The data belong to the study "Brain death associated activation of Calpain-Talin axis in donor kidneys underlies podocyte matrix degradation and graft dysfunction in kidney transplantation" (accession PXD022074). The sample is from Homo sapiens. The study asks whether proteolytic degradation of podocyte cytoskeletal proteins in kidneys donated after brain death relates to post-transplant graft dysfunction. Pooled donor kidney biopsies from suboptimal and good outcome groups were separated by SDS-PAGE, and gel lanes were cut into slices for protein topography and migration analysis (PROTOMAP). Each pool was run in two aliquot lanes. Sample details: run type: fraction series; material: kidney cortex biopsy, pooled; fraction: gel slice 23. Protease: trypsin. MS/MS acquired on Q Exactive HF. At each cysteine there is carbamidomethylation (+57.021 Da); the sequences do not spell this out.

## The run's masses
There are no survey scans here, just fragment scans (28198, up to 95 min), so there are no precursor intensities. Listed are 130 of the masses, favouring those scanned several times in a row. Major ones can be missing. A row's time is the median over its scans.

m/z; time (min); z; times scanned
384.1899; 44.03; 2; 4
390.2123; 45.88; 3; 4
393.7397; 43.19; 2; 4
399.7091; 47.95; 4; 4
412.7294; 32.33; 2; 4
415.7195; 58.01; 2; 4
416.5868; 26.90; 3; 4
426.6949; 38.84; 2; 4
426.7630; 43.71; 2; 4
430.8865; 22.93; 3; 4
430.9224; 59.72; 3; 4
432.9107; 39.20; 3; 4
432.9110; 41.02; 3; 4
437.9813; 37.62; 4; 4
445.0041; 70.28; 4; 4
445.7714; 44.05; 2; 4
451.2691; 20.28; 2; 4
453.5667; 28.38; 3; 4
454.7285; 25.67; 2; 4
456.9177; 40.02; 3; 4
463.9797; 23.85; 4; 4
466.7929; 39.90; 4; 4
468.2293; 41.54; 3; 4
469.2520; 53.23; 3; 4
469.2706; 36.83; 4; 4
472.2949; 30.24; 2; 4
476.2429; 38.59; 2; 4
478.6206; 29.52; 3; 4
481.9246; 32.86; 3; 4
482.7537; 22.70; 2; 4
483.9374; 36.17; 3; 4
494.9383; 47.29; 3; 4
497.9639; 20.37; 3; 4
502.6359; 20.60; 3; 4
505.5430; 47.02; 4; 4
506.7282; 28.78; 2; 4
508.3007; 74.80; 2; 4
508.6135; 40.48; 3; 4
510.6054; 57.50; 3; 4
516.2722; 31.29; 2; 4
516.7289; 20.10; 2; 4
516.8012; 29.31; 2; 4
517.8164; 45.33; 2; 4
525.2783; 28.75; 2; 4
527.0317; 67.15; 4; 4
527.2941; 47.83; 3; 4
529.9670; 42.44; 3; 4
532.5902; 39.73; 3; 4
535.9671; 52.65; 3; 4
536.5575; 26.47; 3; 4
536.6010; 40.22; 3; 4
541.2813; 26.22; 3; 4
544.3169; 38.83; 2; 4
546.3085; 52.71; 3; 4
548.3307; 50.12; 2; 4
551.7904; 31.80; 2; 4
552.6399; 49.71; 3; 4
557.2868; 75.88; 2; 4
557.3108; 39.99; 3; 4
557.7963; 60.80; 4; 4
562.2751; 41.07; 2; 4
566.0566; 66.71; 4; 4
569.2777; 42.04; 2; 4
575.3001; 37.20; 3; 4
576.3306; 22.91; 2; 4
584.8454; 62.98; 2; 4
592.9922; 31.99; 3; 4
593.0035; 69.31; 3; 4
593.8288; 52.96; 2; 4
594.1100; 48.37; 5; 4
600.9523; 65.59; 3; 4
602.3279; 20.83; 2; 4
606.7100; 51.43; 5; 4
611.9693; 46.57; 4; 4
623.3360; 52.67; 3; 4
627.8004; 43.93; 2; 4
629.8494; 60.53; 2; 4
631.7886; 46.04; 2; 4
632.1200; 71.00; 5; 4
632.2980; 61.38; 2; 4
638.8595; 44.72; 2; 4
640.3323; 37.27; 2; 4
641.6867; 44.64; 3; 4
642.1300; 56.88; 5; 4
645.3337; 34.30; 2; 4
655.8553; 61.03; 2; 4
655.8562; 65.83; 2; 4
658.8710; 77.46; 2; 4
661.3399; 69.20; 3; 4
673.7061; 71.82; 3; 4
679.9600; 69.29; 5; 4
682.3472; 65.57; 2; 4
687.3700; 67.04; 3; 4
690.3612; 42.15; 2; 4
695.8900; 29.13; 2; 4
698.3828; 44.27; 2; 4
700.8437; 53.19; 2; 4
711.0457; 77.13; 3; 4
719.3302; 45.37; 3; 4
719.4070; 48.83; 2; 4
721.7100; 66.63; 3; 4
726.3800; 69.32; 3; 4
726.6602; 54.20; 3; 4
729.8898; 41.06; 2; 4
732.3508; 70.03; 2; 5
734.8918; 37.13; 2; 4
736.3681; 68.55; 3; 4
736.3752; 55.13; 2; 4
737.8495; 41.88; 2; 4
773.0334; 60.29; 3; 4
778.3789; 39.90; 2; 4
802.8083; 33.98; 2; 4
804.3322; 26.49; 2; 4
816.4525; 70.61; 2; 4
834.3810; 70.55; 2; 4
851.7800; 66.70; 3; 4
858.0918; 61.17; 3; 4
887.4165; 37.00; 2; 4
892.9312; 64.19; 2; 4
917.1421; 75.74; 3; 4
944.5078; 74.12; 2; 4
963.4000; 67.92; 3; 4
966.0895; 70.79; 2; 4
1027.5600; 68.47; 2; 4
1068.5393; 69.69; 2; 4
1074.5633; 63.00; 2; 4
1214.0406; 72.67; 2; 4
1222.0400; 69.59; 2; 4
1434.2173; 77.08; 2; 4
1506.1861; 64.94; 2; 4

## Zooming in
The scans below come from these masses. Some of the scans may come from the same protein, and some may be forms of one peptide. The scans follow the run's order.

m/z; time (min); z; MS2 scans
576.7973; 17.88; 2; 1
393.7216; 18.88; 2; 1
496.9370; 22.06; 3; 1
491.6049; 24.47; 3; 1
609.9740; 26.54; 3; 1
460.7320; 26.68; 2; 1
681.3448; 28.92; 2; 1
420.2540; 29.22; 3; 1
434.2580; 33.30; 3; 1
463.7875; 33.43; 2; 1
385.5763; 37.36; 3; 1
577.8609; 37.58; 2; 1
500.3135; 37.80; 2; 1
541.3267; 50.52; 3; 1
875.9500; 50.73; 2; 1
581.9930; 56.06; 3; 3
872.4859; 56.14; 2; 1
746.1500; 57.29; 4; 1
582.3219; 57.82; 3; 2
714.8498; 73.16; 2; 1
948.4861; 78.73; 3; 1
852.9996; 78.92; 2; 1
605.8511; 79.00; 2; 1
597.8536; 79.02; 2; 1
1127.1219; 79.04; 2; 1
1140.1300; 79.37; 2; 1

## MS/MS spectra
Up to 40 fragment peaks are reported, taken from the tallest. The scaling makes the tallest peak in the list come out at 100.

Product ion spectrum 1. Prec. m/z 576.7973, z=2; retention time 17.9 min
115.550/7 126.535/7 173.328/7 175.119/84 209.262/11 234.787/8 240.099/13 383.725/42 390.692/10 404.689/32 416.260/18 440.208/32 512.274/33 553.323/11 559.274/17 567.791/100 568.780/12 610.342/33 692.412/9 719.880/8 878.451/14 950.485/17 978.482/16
Ranked matches:
  EQERGHAAVR (confidence 99%)
Interpreted peaks: 175.119 (y1); 240.099 (b2-H2O); 383.725 (y7++); 404.689 (b7++); 416.260 (y4); 440.208 (b8++); 512.274 (y9++); 553.323 (y5); 567.791 (parent-H2O++); 610.342 (y6); 878.451 (y8-NH3); 950.485 (a9); 978.482 (b9)

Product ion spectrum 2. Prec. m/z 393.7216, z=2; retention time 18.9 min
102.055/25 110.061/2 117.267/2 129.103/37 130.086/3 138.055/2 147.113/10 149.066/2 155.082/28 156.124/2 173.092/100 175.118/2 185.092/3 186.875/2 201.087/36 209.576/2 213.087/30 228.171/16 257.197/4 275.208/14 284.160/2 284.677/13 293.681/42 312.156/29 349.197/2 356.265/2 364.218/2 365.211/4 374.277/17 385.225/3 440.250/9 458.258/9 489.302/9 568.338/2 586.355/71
Ranked matches:
  AEPDVKK (confidence 99%)
Interpreted peaks: 102.055 (immonium E); 129.103 (y1-H2O); 130.086 (y1-NH3); 147.113 (y1); 173.092 (a2); 185.092 (int(PD-CO)); 201.087 (b2); 213.087 (int(PD)); 228.171 (int(VK)); 257.197 (y2-H2O); 275.208 (y2); 284.677 (y5-H2O++); 293.681 (y5++); 312.156 (b6-NH3++); 349.197 (y6-H2O++); 356.265 (y3-H2O); 374.277 (y3); 440.250 (int(PDVK)); 489.302 (y4); 586.355 (y5)

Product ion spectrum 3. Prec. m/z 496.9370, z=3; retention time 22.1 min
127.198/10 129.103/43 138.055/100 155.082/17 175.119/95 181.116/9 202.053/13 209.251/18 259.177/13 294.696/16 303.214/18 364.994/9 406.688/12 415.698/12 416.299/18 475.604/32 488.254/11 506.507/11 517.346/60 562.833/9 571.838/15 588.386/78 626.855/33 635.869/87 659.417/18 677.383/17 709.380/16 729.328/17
Ranked matches:
  AM[+15.9949]QRPETAATLKR (confidence 99%)
Interpreted peaks: 155.082 (b2-CH4SO); 175.119 (y1); 259.177 (y4++); 294.696 (y5++); 303.214 (y2); 406.688 (b7-H2O++); 415.698 (b7++); 416.299 (y3); 475.604 (parent-CH4SO+++); 517.346 (y4); 562.833 (y10-H2O++); 571.838 (y10++); 588.386 (y5); 626.855 (y11-H2O++); 635.869 (y11++); 659.417 (y6); 677.383 (y12-CH4SO++); 709.380 (y12++); 729.328 (b6)

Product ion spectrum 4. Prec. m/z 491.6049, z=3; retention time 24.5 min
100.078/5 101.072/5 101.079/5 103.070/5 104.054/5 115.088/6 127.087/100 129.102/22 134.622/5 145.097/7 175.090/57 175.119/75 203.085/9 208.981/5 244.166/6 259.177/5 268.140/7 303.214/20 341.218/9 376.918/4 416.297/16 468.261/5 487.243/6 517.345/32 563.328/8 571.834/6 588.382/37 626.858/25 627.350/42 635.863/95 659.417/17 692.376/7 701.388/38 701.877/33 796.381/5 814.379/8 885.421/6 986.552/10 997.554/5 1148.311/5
Compared with scan 3, the neutral mass is about 16.00 Da lighter. Recurring here: scan 3's y2, y3, y4, y4++, y5, y6, y10++ and y11++. Moved by the same mass, divided by the ion's charge: scan 3's y12++ to 701.388.
Ranked matches:
  AMQRPETAATLKR (confidence 99%)
Interpreted peaks: 101.072 (immonium Q); 104.054 (immonium M); 175.090 (a2); 175.119 (y1); 203.085 (b2); 259.177 (y4++); 303.214 (y2); 416.297 (y3); 487.243 (b4); 517.345 (y4); 563.328 (y10-NH3++); 571.834 (y10++); 588.382 (y5); 626.858 (y11-H2O++); 627.350 (y11-NH3++); 635.863 (y11++); 659.417 (y6); 692.376 (y12-H2O++); 701.388 (y12++); 796.381 (b7-H2O); 814.379 (b7); 885.421 (b8); 986.552 (y9)

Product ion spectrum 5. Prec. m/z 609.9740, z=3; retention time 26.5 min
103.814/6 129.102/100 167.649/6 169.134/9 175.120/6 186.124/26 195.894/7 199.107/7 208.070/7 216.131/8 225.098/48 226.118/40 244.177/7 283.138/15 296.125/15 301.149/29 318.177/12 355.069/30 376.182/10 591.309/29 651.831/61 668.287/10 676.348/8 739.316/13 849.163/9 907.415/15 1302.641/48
Ranked matches:
  GKDPQPVEEEKSISER (confidence 90%)
Interpreted peaks: 175.120 (y1); 186.124 (b2); 283.138 (b3-H2O); 301.149 (b3); 591.309 (y5); 651.831 (y11++); 1302.641 (y11)

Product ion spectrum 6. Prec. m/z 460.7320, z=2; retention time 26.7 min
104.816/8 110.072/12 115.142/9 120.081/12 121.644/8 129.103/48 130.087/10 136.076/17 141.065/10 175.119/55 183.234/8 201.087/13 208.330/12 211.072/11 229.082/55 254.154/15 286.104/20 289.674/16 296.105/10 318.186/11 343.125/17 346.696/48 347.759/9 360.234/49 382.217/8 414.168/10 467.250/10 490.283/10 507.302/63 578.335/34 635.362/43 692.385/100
Ranked matches:
  [+27.9949]-EAGGAFGKR (confidence 90%)
Interpreted peaks: 120.081 (immonium F); 175.119 (y1); 201.087 (a2); 211.072 (b2-H2O); 229.082 (b2); 254.154 (y4++); 286.104 (b3); 289.674 (y5++); 318.186 (y6++); 343.125 (b4); 346.696 (y7++); 360.234 (y3); 382.217 (y8++); 414.168 (b5); 490.283 (y4-NH3); 507.302 (y4); 578.335 (y5); 635.362 (y6); 692.385 (y7)

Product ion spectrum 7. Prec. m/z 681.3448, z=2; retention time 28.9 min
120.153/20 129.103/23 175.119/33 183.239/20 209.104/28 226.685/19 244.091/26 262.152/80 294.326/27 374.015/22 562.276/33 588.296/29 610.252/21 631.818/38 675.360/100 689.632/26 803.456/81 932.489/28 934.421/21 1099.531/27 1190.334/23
Ranked matches:
  VSNEEKLNLCR (confidence 99%)
Interpreted peaks: 175.119 (y1); 244.091 (int(NE)); 562.276 (y4); 588.296 (y9++); 631.818 (y10++); 675.360 (y5); 803.456 (y6); 932.489 (y7)

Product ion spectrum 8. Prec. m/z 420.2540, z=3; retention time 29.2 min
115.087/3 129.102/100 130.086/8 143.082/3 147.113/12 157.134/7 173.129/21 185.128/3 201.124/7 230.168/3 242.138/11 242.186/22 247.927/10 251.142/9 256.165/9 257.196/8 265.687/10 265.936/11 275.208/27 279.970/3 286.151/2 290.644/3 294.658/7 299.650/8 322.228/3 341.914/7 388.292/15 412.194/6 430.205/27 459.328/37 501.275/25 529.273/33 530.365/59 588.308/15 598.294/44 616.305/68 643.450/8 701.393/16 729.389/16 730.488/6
Ranked matches:
  ERSGVSLAALKK (confidence 99%)
Interpreted peaks: 115.087 (int(AA-CO)); 129.102 (y1-H2O); 130.086 (y1-NH3); 143.082 (int(AA)); 147.113 (y1); 157.134 (int(LA-CO)); 173.129 (int(SL-CO)); 185.128 (int(LA)); 201.124 (int(SL)); 230.168 (y4++); 242.186 (int(LK)); 256.165 (int(LAA)); 257.196 (y2-H2O); 265.687 (y5++); 275.208 (y2); 286.151 (b2); 299.650 (b6-H2O++); 322.228 (y6++); 388.292 (y3); 412.194 (b4-H2O); 430.205 (b4); 459.328 (y4); 501.275 (a5); 529.273 (b5); 530.365 (y5); 588.308 (a6); 598.294 (b6-H2O); 616.305 (b6); 643.450 (y6); 701.393 (a7); 729.389 (b7); 730.488 (y7)

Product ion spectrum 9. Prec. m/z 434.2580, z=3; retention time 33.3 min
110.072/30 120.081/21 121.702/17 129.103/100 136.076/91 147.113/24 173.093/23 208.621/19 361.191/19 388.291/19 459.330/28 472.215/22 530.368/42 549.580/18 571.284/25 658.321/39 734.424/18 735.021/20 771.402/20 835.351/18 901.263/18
Relative to scan 8, this peptide measures about 42.01 Da heavier. The peaks in common include that scan's y1, y3, y4 and y5. Moved by the same mass: scan 8's b4 to 472.215, b5 to 571.284, b6 to 658.321, b7 to 771.402.
Ranked matches:
  [+42.0106]-ERSGVSLAALKK (confidence 85%)
Interpreted peaks: 129.103 (y1-H2O); 147.113 (y1); 388.291 (y3); 459.330 (y4); 472.215 (b4); 530.368 (y5); 571.284 (b5); 658.321 (b6); 771.402 (b7)

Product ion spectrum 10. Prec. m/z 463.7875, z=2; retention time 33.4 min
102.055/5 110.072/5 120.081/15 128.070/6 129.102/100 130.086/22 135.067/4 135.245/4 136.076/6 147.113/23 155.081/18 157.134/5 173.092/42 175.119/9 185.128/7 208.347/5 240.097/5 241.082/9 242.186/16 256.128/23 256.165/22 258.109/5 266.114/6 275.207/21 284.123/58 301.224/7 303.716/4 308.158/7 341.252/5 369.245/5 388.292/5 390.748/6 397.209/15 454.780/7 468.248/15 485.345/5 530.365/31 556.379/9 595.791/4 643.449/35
Ranked matches:
  [+26.0157]-EQLAALKK (confidence 90%)
Interpreted peaks: 102.055 (immonium E); 128.070 (a1); 129.102 (y1-H2O); 130.086 (y1-NH3); 147.113 (y1); 157.134 (int(LA-CO)); 185.128 (int(LA)); 242.186 (int(LK)); 256.128 (a2); 256.165 (int(LAA)); 266.114 (b2-H2O); 275.207 (y2); 284.123 (b2); 388.292 (y3); 397.209 (b3); 454.780 (parent-H2O++); 468.248 (b4); 530.365 (y5); 643.449 (y6)

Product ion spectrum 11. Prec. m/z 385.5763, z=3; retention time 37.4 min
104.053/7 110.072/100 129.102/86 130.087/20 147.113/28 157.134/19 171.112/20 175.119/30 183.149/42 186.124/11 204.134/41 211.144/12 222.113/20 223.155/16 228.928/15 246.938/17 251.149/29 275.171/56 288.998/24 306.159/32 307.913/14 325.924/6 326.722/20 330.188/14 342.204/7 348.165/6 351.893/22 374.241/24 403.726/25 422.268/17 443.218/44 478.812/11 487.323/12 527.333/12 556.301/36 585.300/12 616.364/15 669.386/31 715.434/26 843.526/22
Ranked matches:
  TPIKVELVAGK (confidence 99%)
Interpreted peaks: 129.102 (y1-H2O); 130.087 (y1-NH3); 147.113 (y1); 171.112 (a2); 186.124 (y2-H2O); 204.134 (y2); 275.171 (y3); 342.204 (int(VEL)); 351.893 (y10+++); 374.241 (y4); 422.268 (y8++); 478.812 (y9++); 487.323 (y5); 527.333 (y10++); 616.364 (y6); 715.434 (y7); 843.526 (y8)

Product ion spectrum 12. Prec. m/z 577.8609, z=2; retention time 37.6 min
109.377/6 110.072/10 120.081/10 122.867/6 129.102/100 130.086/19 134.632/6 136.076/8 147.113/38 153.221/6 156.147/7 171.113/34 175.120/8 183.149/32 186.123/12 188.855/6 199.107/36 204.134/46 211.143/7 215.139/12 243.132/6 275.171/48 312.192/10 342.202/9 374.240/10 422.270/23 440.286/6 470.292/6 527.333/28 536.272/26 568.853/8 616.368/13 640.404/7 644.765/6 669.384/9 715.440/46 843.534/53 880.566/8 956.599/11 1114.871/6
Same neutral mass as scan 11, in a different charge state and at about the same time. Recurring here: scan 11's y2, y3, y4, y6, y7, y8, y8++ and y10++.
Ranked matches:
  TPIKVELVAGK (confidence 99%)
Interpreted peaks: 129.102 (y1-H2O); 130.086 (y1-NH3); 147.113 (y1); 171.113 (a2); 183.149 (int(PI-CO)); 186.123 (y2-H2O); 199.107 (b2); 204.134 (y2); 211.143 (int(PI)); 215.139 (int(EL-CO)); 243.132 (int(EL)); 275.171 (y3); 312.192 (b3); 342.202 (int(VEL)); 374.240 (y4); 422.270 (y8++); 440.286 (b4); 470.292 (y5-NH3); 527.333 (y10++); 568.853 (parent-H2O++); 616.368 (y6); 715.440 (y7); 843.534 (y8); 956.599 (y9)

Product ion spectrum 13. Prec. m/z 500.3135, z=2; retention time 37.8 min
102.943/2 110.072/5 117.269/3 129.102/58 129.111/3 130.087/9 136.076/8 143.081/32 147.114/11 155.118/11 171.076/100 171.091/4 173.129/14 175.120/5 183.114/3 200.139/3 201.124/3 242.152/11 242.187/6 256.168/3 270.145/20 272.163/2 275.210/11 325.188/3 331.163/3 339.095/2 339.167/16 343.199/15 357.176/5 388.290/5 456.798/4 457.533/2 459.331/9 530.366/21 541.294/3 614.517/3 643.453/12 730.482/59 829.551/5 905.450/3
Compared with scan 8, this peptide measures about 259.13 Da lighter. The peaks in common include scan 8's y1, y2, y3, y4, y5, y6 and y7. Shifted by that mass: scan 8's b4 to 171.076 (b2 here), b5 to 270.145 (b3 here), b6 to 357.176 (b4 here).
Ranked matches:
  [+26.0157]-SGVSLAALKK (confidence 65%)
Interpreted peaks: 129.102 (y1-H2O); 130.087 (y1-NH3); 143.081 (a2); 147.114 (y1); 171.076 (b2); 173.129 (int(SL-CO)); 183.114 (int(SL-H2O)); 201.124 (int(SL)); 242.152 (a3); 242.187 (int(LK)); 256.168 (int(LAA)); 270.145 (b3); 275.210 (y2); 339.167 (b4-H2O); 343.199 (int(SLAA)); 357.176 (b4); 388.290 (y3); 459.331 (y4); 530.366 (y5); 541.294 (b6); 643.453 (y6); 730.482 (y7); 829.551 (y8)

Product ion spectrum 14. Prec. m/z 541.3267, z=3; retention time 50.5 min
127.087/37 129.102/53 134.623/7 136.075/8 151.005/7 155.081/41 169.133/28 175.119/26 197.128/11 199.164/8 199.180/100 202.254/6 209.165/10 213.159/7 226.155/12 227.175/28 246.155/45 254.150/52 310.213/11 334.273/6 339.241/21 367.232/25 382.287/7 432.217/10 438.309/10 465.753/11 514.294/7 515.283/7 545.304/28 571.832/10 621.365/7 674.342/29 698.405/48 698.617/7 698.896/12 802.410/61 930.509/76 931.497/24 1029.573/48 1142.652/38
Ranked matches:
  LLGPVLVKQELGEAR (confidence 99%)
Interpreted peaks: 127.087 (int(GP-CO)); 155.081 (int(GP)); 169.133 (int(PV-CO)); 175.119 (y1); 197.128 (int(PV)); 199.180 (a2); 209.165 (b2-H2O); 213.159 (int(VL)); 227.175 (b2); 246.155 (y2); 254.150 (int(GPV)); 310.213 (int(PVL)); 367.232 (int(LGPV)); 432.217 (y4); 465.753 (y8++); 515.283 (y9++); 545.304 (y5); 571.832 (y10++); 621.365 (y11++); 674.342 (y6); 698.405 (y13++); 802.410 (y7); 930.509 (y8); 1029.573 (y9); 1142.652 (y10)

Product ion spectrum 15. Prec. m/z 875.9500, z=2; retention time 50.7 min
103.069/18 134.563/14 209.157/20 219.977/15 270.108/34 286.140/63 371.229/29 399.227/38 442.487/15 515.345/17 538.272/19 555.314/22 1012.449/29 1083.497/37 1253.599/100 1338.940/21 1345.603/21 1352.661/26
Ranked matches:
  [+26.0157]-TTGLVGLAVCNTPHER (confidence 40%)
Interpreted peaks: 286.140 (b3); 371.229 (a4); 399.227 (b4); 538.272 (y4); 555.314 (b6); 1012.449 (y8); 1083.497 (y9); 1253.599 (y11); 1352.661 (y12)

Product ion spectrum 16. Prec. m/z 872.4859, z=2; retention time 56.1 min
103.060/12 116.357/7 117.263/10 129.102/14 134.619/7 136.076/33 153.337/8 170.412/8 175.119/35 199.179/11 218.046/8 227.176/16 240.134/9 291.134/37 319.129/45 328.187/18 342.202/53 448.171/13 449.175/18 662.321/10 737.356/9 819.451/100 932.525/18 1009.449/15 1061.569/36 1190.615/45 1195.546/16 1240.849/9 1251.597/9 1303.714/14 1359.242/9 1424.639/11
Ranked matches:
  ILDVLEEIPKNAAYR (confidence 99%)
Interpreted peaks: 136.076 (immonium Y); 175.119 (y1); 199.179 (a2); 227.176 (b2); 328.187 (int(LDV)); 342.202 (b3); 819.451 (y7); 932.525 (y8); 1061.569 (y9); 1190.615 (y10); 1303.714 (y11)

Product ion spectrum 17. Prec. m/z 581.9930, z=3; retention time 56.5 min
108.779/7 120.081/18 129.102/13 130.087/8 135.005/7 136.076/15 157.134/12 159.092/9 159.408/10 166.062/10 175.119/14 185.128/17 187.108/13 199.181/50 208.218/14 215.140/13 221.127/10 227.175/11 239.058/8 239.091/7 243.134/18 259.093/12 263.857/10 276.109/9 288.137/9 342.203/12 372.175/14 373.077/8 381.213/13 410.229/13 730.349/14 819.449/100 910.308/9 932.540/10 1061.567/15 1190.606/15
Same neutral mass as scan 16, in a different charge state and at about the same time. Shared peaks include that scan's b2, b3, y1, y7, y8, y9 and y10.
Ranked matches:
  ILDVLEEIPKNAAYR (confidence 99%)
Interpreted peaks: 136.076 (immonium Y); 175.119 (y1); 199.181 (a2); 215.140 (int(LE-CO)); 227.175 (b2); 243.134 (int(LE)); 259.093 (int(EE)); 342.203 (b3); 372.175 (int(LEE)); 410.229 (y7++); 819.449 (y7); 932.540 (y8); 1061.567 (y9); 1190.606 (y10)

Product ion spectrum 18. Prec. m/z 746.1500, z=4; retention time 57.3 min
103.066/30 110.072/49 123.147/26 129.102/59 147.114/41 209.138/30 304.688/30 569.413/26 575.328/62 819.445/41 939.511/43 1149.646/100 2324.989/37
Ranked matches:
  HPLTQELKECEGIVPVPLAEKLYSTK isolated at M+2 (confidence 55%)
Interpreted peaks: 110.072 (immonium H); 129.102 (y1-H2O); 147.114 (y1); 575.328 (y10++); 819.445 (b7); 939.511 (y8); 1149.646 (y10)

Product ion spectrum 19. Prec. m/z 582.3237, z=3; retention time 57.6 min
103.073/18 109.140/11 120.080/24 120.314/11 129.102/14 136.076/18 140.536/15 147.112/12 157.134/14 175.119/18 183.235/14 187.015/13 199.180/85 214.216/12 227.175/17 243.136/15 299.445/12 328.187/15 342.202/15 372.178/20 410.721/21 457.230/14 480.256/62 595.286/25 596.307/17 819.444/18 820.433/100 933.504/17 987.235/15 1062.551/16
Relative to scan 16, this peptide measures about 0.99 Da heavier. Shared peaks include scan 16's b2, b3 and y1. Moved by the same mass: that scan's y7 to 820.433, y8 to 933.504, y9 to 1062.551.
Ranked matches:
  ILDVLEEIPKN[+0.9840]AAYR (confidence 99%)
Interpreted peaks: 136.076 (immonium Y); 175.119 (y1); 199.180 (a2); 227.175 (b2); 243.136 (int(LE)); 328.187 (int(LDV)); 342.202 (b3); 372.178 (int(LEE)); 410.721 (y7++); 457.230 (int(DVLE)); 480.256 (y4); 595.286 (y5); 596.307 (y10++); 820.433 (y7); 933.504 (y8); 1062.551 (y9)

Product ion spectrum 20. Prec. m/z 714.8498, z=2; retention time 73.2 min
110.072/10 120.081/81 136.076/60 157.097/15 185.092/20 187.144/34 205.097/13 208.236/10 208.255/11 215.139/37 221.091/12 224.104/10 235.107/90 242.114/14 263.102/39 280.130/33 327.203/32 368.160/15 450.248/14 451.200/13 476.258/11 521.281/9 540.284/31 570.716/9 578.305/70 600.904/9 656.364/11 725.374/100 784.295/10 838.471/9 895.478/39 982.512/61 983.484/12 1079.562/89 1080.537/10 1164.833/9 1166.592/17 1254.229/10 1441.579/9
Ranked matches:
  DFSPSGIFGAFQR (confidence 99%)
Interpreted peaks: 120.081 (immonium F); 157.097 (int(SP-CO)); 185.092 (int(SP)); 205.097 (int(FG)); 224.104 (int(PSG-H2O)); 235.107 (a2); 242.114 (int(PSG)); 263.102 (b2); 450.248 (y3); 521.281 (y4); 540.284 (y10++); 578.305 (y5); 725.374 (y6); 895.478 (y8); 982.512 (y9); 1079.562 (y10); 1166.592 (y11)

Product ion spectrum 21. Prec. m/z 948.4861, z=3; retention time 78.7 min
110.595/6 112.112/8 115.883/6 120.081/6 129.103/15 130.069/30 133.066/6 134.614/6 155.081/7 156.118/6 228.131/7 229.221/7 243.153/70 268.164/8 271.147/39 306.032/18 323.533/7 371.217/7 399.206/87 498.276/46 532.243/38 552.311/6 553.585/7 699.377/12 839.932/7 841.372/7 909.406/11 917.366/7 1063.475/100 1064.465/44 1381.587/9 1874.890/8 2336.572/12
Ranked matches:
  [+26.0157]-IMQVVDEKLPGLLGNFPGPFEEEMK (confidence 40%)
Interpreted peaks: 112.112 (a1); 120.081 (immonium F); 129.103 (y1-H2O); 155.081 (int(PG)); 243.153 (a2); 268.164 (int(LPG)); 271.147 (b2); 399.206 (b3); 498.276 (b4); 532.243 (y9++); 552.311 (int(PGLLGN)); 909.406 (y7); 1063.475 (y9)

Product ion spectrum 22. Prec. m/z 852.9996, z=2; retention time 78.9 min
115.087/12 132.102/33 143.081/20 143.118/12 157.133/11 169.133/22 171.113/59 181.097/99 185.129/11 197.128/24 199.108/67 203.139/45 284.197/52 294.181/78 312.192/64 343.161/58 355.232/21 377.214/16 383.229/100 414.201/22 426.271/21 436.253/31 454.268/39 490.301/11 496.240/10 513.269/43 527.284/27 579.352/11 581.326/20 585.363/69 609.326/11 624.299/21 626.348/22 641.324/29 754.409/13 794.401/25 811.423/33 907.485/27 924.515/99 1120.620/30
Ranked matches:
  AVINDIANLPVPTIAAI (confidence 99%)
Interpreted peaks: 115.087 (int(AA-CO)); 132.102 (y1); 143.081 (int(AA)); 143.118 (a2); 169.133 (int(PV-CO)); 171.113 (b2); 181.097 (int(PT-H2O)); 185.129 (y2-H2O); 197.128 (int(PV)); 199.108 (int(PT)); 203.139 (y2); 284.197 (b3); 294.181 (int(PVP)); 312.192 (int(PTI)); 343.161 (int(IND)); 383.229 (int(PTIA)); 414.201 (int(NDIA)); 454.268 (int(PTIAA)); 496.240 (b5-NH3); 513.269 (b5); 579.352 (int(PVPTIA)); 585.363 (y6); 609.326 (b6-NH3); 626.348 (b6); 794.401 (b8-NH3); 811.423 (b8); 907.485 (b9-NH3); 924.515 (b9)

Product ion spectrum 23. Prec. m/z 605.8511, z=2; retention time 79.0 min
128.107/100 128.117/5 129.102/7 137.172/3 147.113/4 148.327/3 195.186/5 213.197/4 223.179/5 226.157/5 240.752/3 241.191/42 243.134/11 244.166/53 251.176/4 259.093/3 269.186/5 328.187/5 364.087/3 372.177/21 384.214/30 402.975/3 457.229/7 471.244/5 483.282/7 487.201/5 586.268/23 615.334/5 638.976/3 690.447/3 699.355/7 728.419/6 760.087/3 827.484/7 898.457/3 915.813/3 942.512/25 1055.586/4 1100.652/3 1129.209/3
Ranked matches:
  [+42.0106]-ILDVLEEIPK (confidence 90%)
Interpreted peaks: 128.107 (a1); 129.102 (y1-H2O); 147.113 (y1); 226.157 (y2-H2O); 241.191 (a2); 243.134 (int(LE)); 244.166 (y2); 251.176 (b2-H2O); 259.093 (int(EE)); 269.186 (b2); 328.187 (int(LDV)); 372.177 (int(LEE)); 384.214 (b3); 457.229 (int(DVLE)); 471.244 (int(VLEE)); 483.282 (b4); 615.334 (y5); 728.419 (y6); 827.484 (y7); 942.512 (y8)

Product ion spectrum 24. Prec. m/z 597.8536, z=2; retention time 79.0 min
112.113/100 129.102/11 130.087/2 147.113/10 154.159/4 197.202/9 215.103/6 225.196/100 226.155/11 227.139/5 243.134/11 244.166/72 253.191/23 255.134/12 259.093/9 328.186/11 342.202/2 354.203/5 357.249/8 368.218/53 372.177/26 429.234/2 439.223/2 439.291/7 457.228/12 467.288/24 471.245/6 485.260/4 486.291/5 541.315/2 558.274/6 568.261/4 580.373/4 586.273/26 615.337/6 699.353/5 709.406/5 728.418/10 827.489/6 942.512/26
Against scan 23, the neutral mass is about 15.99 Da lighter. The peaks in common include scan 23's y1, y2, y5, y6, y7 and y8. Moved by the same mass: that scan's b2 to 253.191, b3 to 368.218, b4 to 467.288.
Ranked matches:
  [+26.0157]-ILDVLEEIPK (confidence 90%)
Interpreted peaks: 112.113 (a1); 129.102 (y1-H2O); 130.087 (y1-NH3); 147.113 (y1); 215.103 (int(DV)); 225.196 (a2); 226.155 (y2-H2O); 227.139 (y2-NH3); 243.134 (int(LE)); 244.166 (y2); 253.191 (b2); 259.093 (int(EE)); 328.186 (int(LDV)); 342.202 (int(VLE)); 357.249 (y3); 368.218 (b3); 372.177 (int(LEE)); 439.291 (a4); 457.228 (int(DVLE)); 467.288 (b4); 471.245 (int(VLEE)); 485.260 (int(LEEI)); 486.291 (y4); 580.373 (b5); 615.337 (y5); 709.406 (b6); 728.418 (y6); 827.489 (y7); 942.512 (y8)

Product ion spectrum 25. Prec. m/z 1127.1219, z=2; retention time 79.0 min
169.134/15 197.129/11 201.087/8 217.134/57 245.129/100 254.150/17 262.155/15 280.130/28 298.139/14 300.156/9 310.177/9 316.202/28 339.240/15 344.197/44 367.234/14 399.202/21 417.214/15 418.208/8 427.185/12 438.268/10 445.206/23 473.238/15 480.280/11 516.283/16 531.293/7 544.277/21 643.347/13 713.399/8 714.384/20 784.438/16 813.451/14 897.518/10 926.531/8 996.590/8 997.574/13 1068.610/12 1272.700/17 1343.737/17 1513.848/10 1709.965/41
Ranked matches:
  EAPFVPVGIAGFAAIVAYGLYK (confidence 99%)
Interpreted peaks: 201.087 (b2); 254.150 (int(PVG)); 280.130 (b3-H2O); 298.139 (b3); 310.177 (y2); 344.197 (int(PFV)); 367.234 (int(PVGI)); 417.214 (a4); 445.206 (b4); 480.280 (y4); 516.283 (a5); 544.277 (b5); 643.347 (y5); 714.384 (y6); 813.451 (y7); 926.531 (y8); 997.574 (y9); 1068.610 (y10); 1272.700 (y12); 1343.737 (y13); 1513.848 (y15); 1709.965 (y17)

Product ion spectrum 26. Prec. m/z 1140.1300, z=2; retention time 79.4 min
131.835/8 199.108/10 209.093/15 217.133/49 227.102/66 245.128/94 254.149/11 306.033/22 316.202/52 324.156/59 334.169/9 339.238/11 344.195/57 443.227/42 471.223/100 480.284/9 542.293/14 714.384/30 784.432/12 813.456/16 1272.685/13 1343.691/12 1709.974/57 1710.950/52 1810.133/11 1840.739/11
Ranked matches:
  [+26.0157]-EAPFVPVGIAGFAAIVAYGLYK (confidence 40%)
Interpreted peaks: 199.108 (a2); 209.093 (b2-H2O); 217.133 (int(PF-CO)); 227.102 (b2); 245.128 (int(PF)); 254.149 (int(PVG)); 324.156 (b3); 344.195 (int(PFV)); 443.227 (a4); 471.223 (b4); 480.284 (y4); 714.384 (y6); 813.456 (y7); 1272.685 (y12); 1709.974 (y17)

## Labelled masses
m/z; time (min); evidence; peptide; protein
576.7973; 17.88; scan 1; EQERGHAAVR; MRPL57
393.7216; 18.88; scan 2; AEPDVKK; NDUFA5
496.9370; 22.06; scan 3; AM[+15.9949]QRPETAATLKR; MRPS6
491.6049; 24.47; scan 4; AMQRPETAATLKR; MRPS6
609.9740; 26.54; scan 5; GKDPQPVEEEKSISER; SMIM12
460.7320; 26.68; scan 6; [+27.9949]-EAGGAFGKR; ATP5IF1
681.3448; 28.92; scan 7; VSNEEKLNLCR; PSENEN
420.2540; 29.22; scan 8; ERSGVSLAALKK; H1-4 (or a close relative)
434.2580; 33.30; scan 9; [+42.0106]-ERSGVSLAALKK; H1-4 (or a close relative)
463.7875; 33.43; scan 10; [+26.0157]-EQLAALKK; ATP5IF1
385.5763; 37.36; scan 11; TPIKVELVAGK; CISD3
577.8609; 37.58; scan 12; TPIKVELVAGK; CISD3
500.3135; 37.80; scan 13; [+26.0157]-SGVSLAALKK (uncertain); H1-4 (or a close relative), if the peptide is right
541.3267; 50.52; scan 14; LLGPVLVKQELGEAR; PFDN6
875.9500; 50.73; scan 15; [+26.0157]-TTGLVGLAVCNTPHER (only a guess); NDUFA5, if the peptide is right
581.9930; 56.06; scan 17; ILDVLEEIPKNAAYR; NDUFA5
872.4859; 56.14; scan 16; ILDVLEEIPKNAAYR; NDUFA5
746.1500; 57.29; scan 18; HPLTQELKECEGIVPVPLAEKLYSTK isolated at M+2 (uncertain); MRPS6, if the peptide is right
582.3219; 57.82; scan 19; ILDVLEEIPKN[+0.9840]AAYR; NDUFA5
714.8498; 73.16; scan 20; DFSPSGIFGAFQR; ATP5MF
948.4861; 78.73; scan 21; [+26.0157]-IMQVVDEKLPGLLGNFPGPFEEEMK (only a guess); ASAH1, if the peptide is right
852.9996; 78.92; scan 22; AVINDIANLPVPTIAAI; AUH
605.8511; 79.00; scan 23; [+42.0106]-ILDVLEEIPK; NDUFA5
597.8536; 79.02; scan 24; [+26.0157]-ILDVLEEIPK; NDUFA5
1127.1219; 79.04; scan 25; EAPFVPVGIAGFAAIVAYGLYK; HIGD1A
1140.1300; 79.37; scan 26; [+26.0157]-EAPFVPVGIAGFAAIVAYGLYK (only a guess); HIGD1A, if the peptide is right

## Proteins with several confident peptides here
- Scans 2, 16, 17, 19, 23 and 24: 3 peptides of NADH dehydrogenase [ubiquinone] 1 alpha subcomplex subunit 5 (NDUFA5, Q16718). These scans cover residues 31-45 and 61-67 of its 116 residues. Scan 15 may belong here too.
- Scans 6 and 10: 2 peptides of ATPase inhibitor, mitochondrial (ATP5IF1, Q9UII2). These scans cover residues 42-50 and 65-72 of its 106 residues.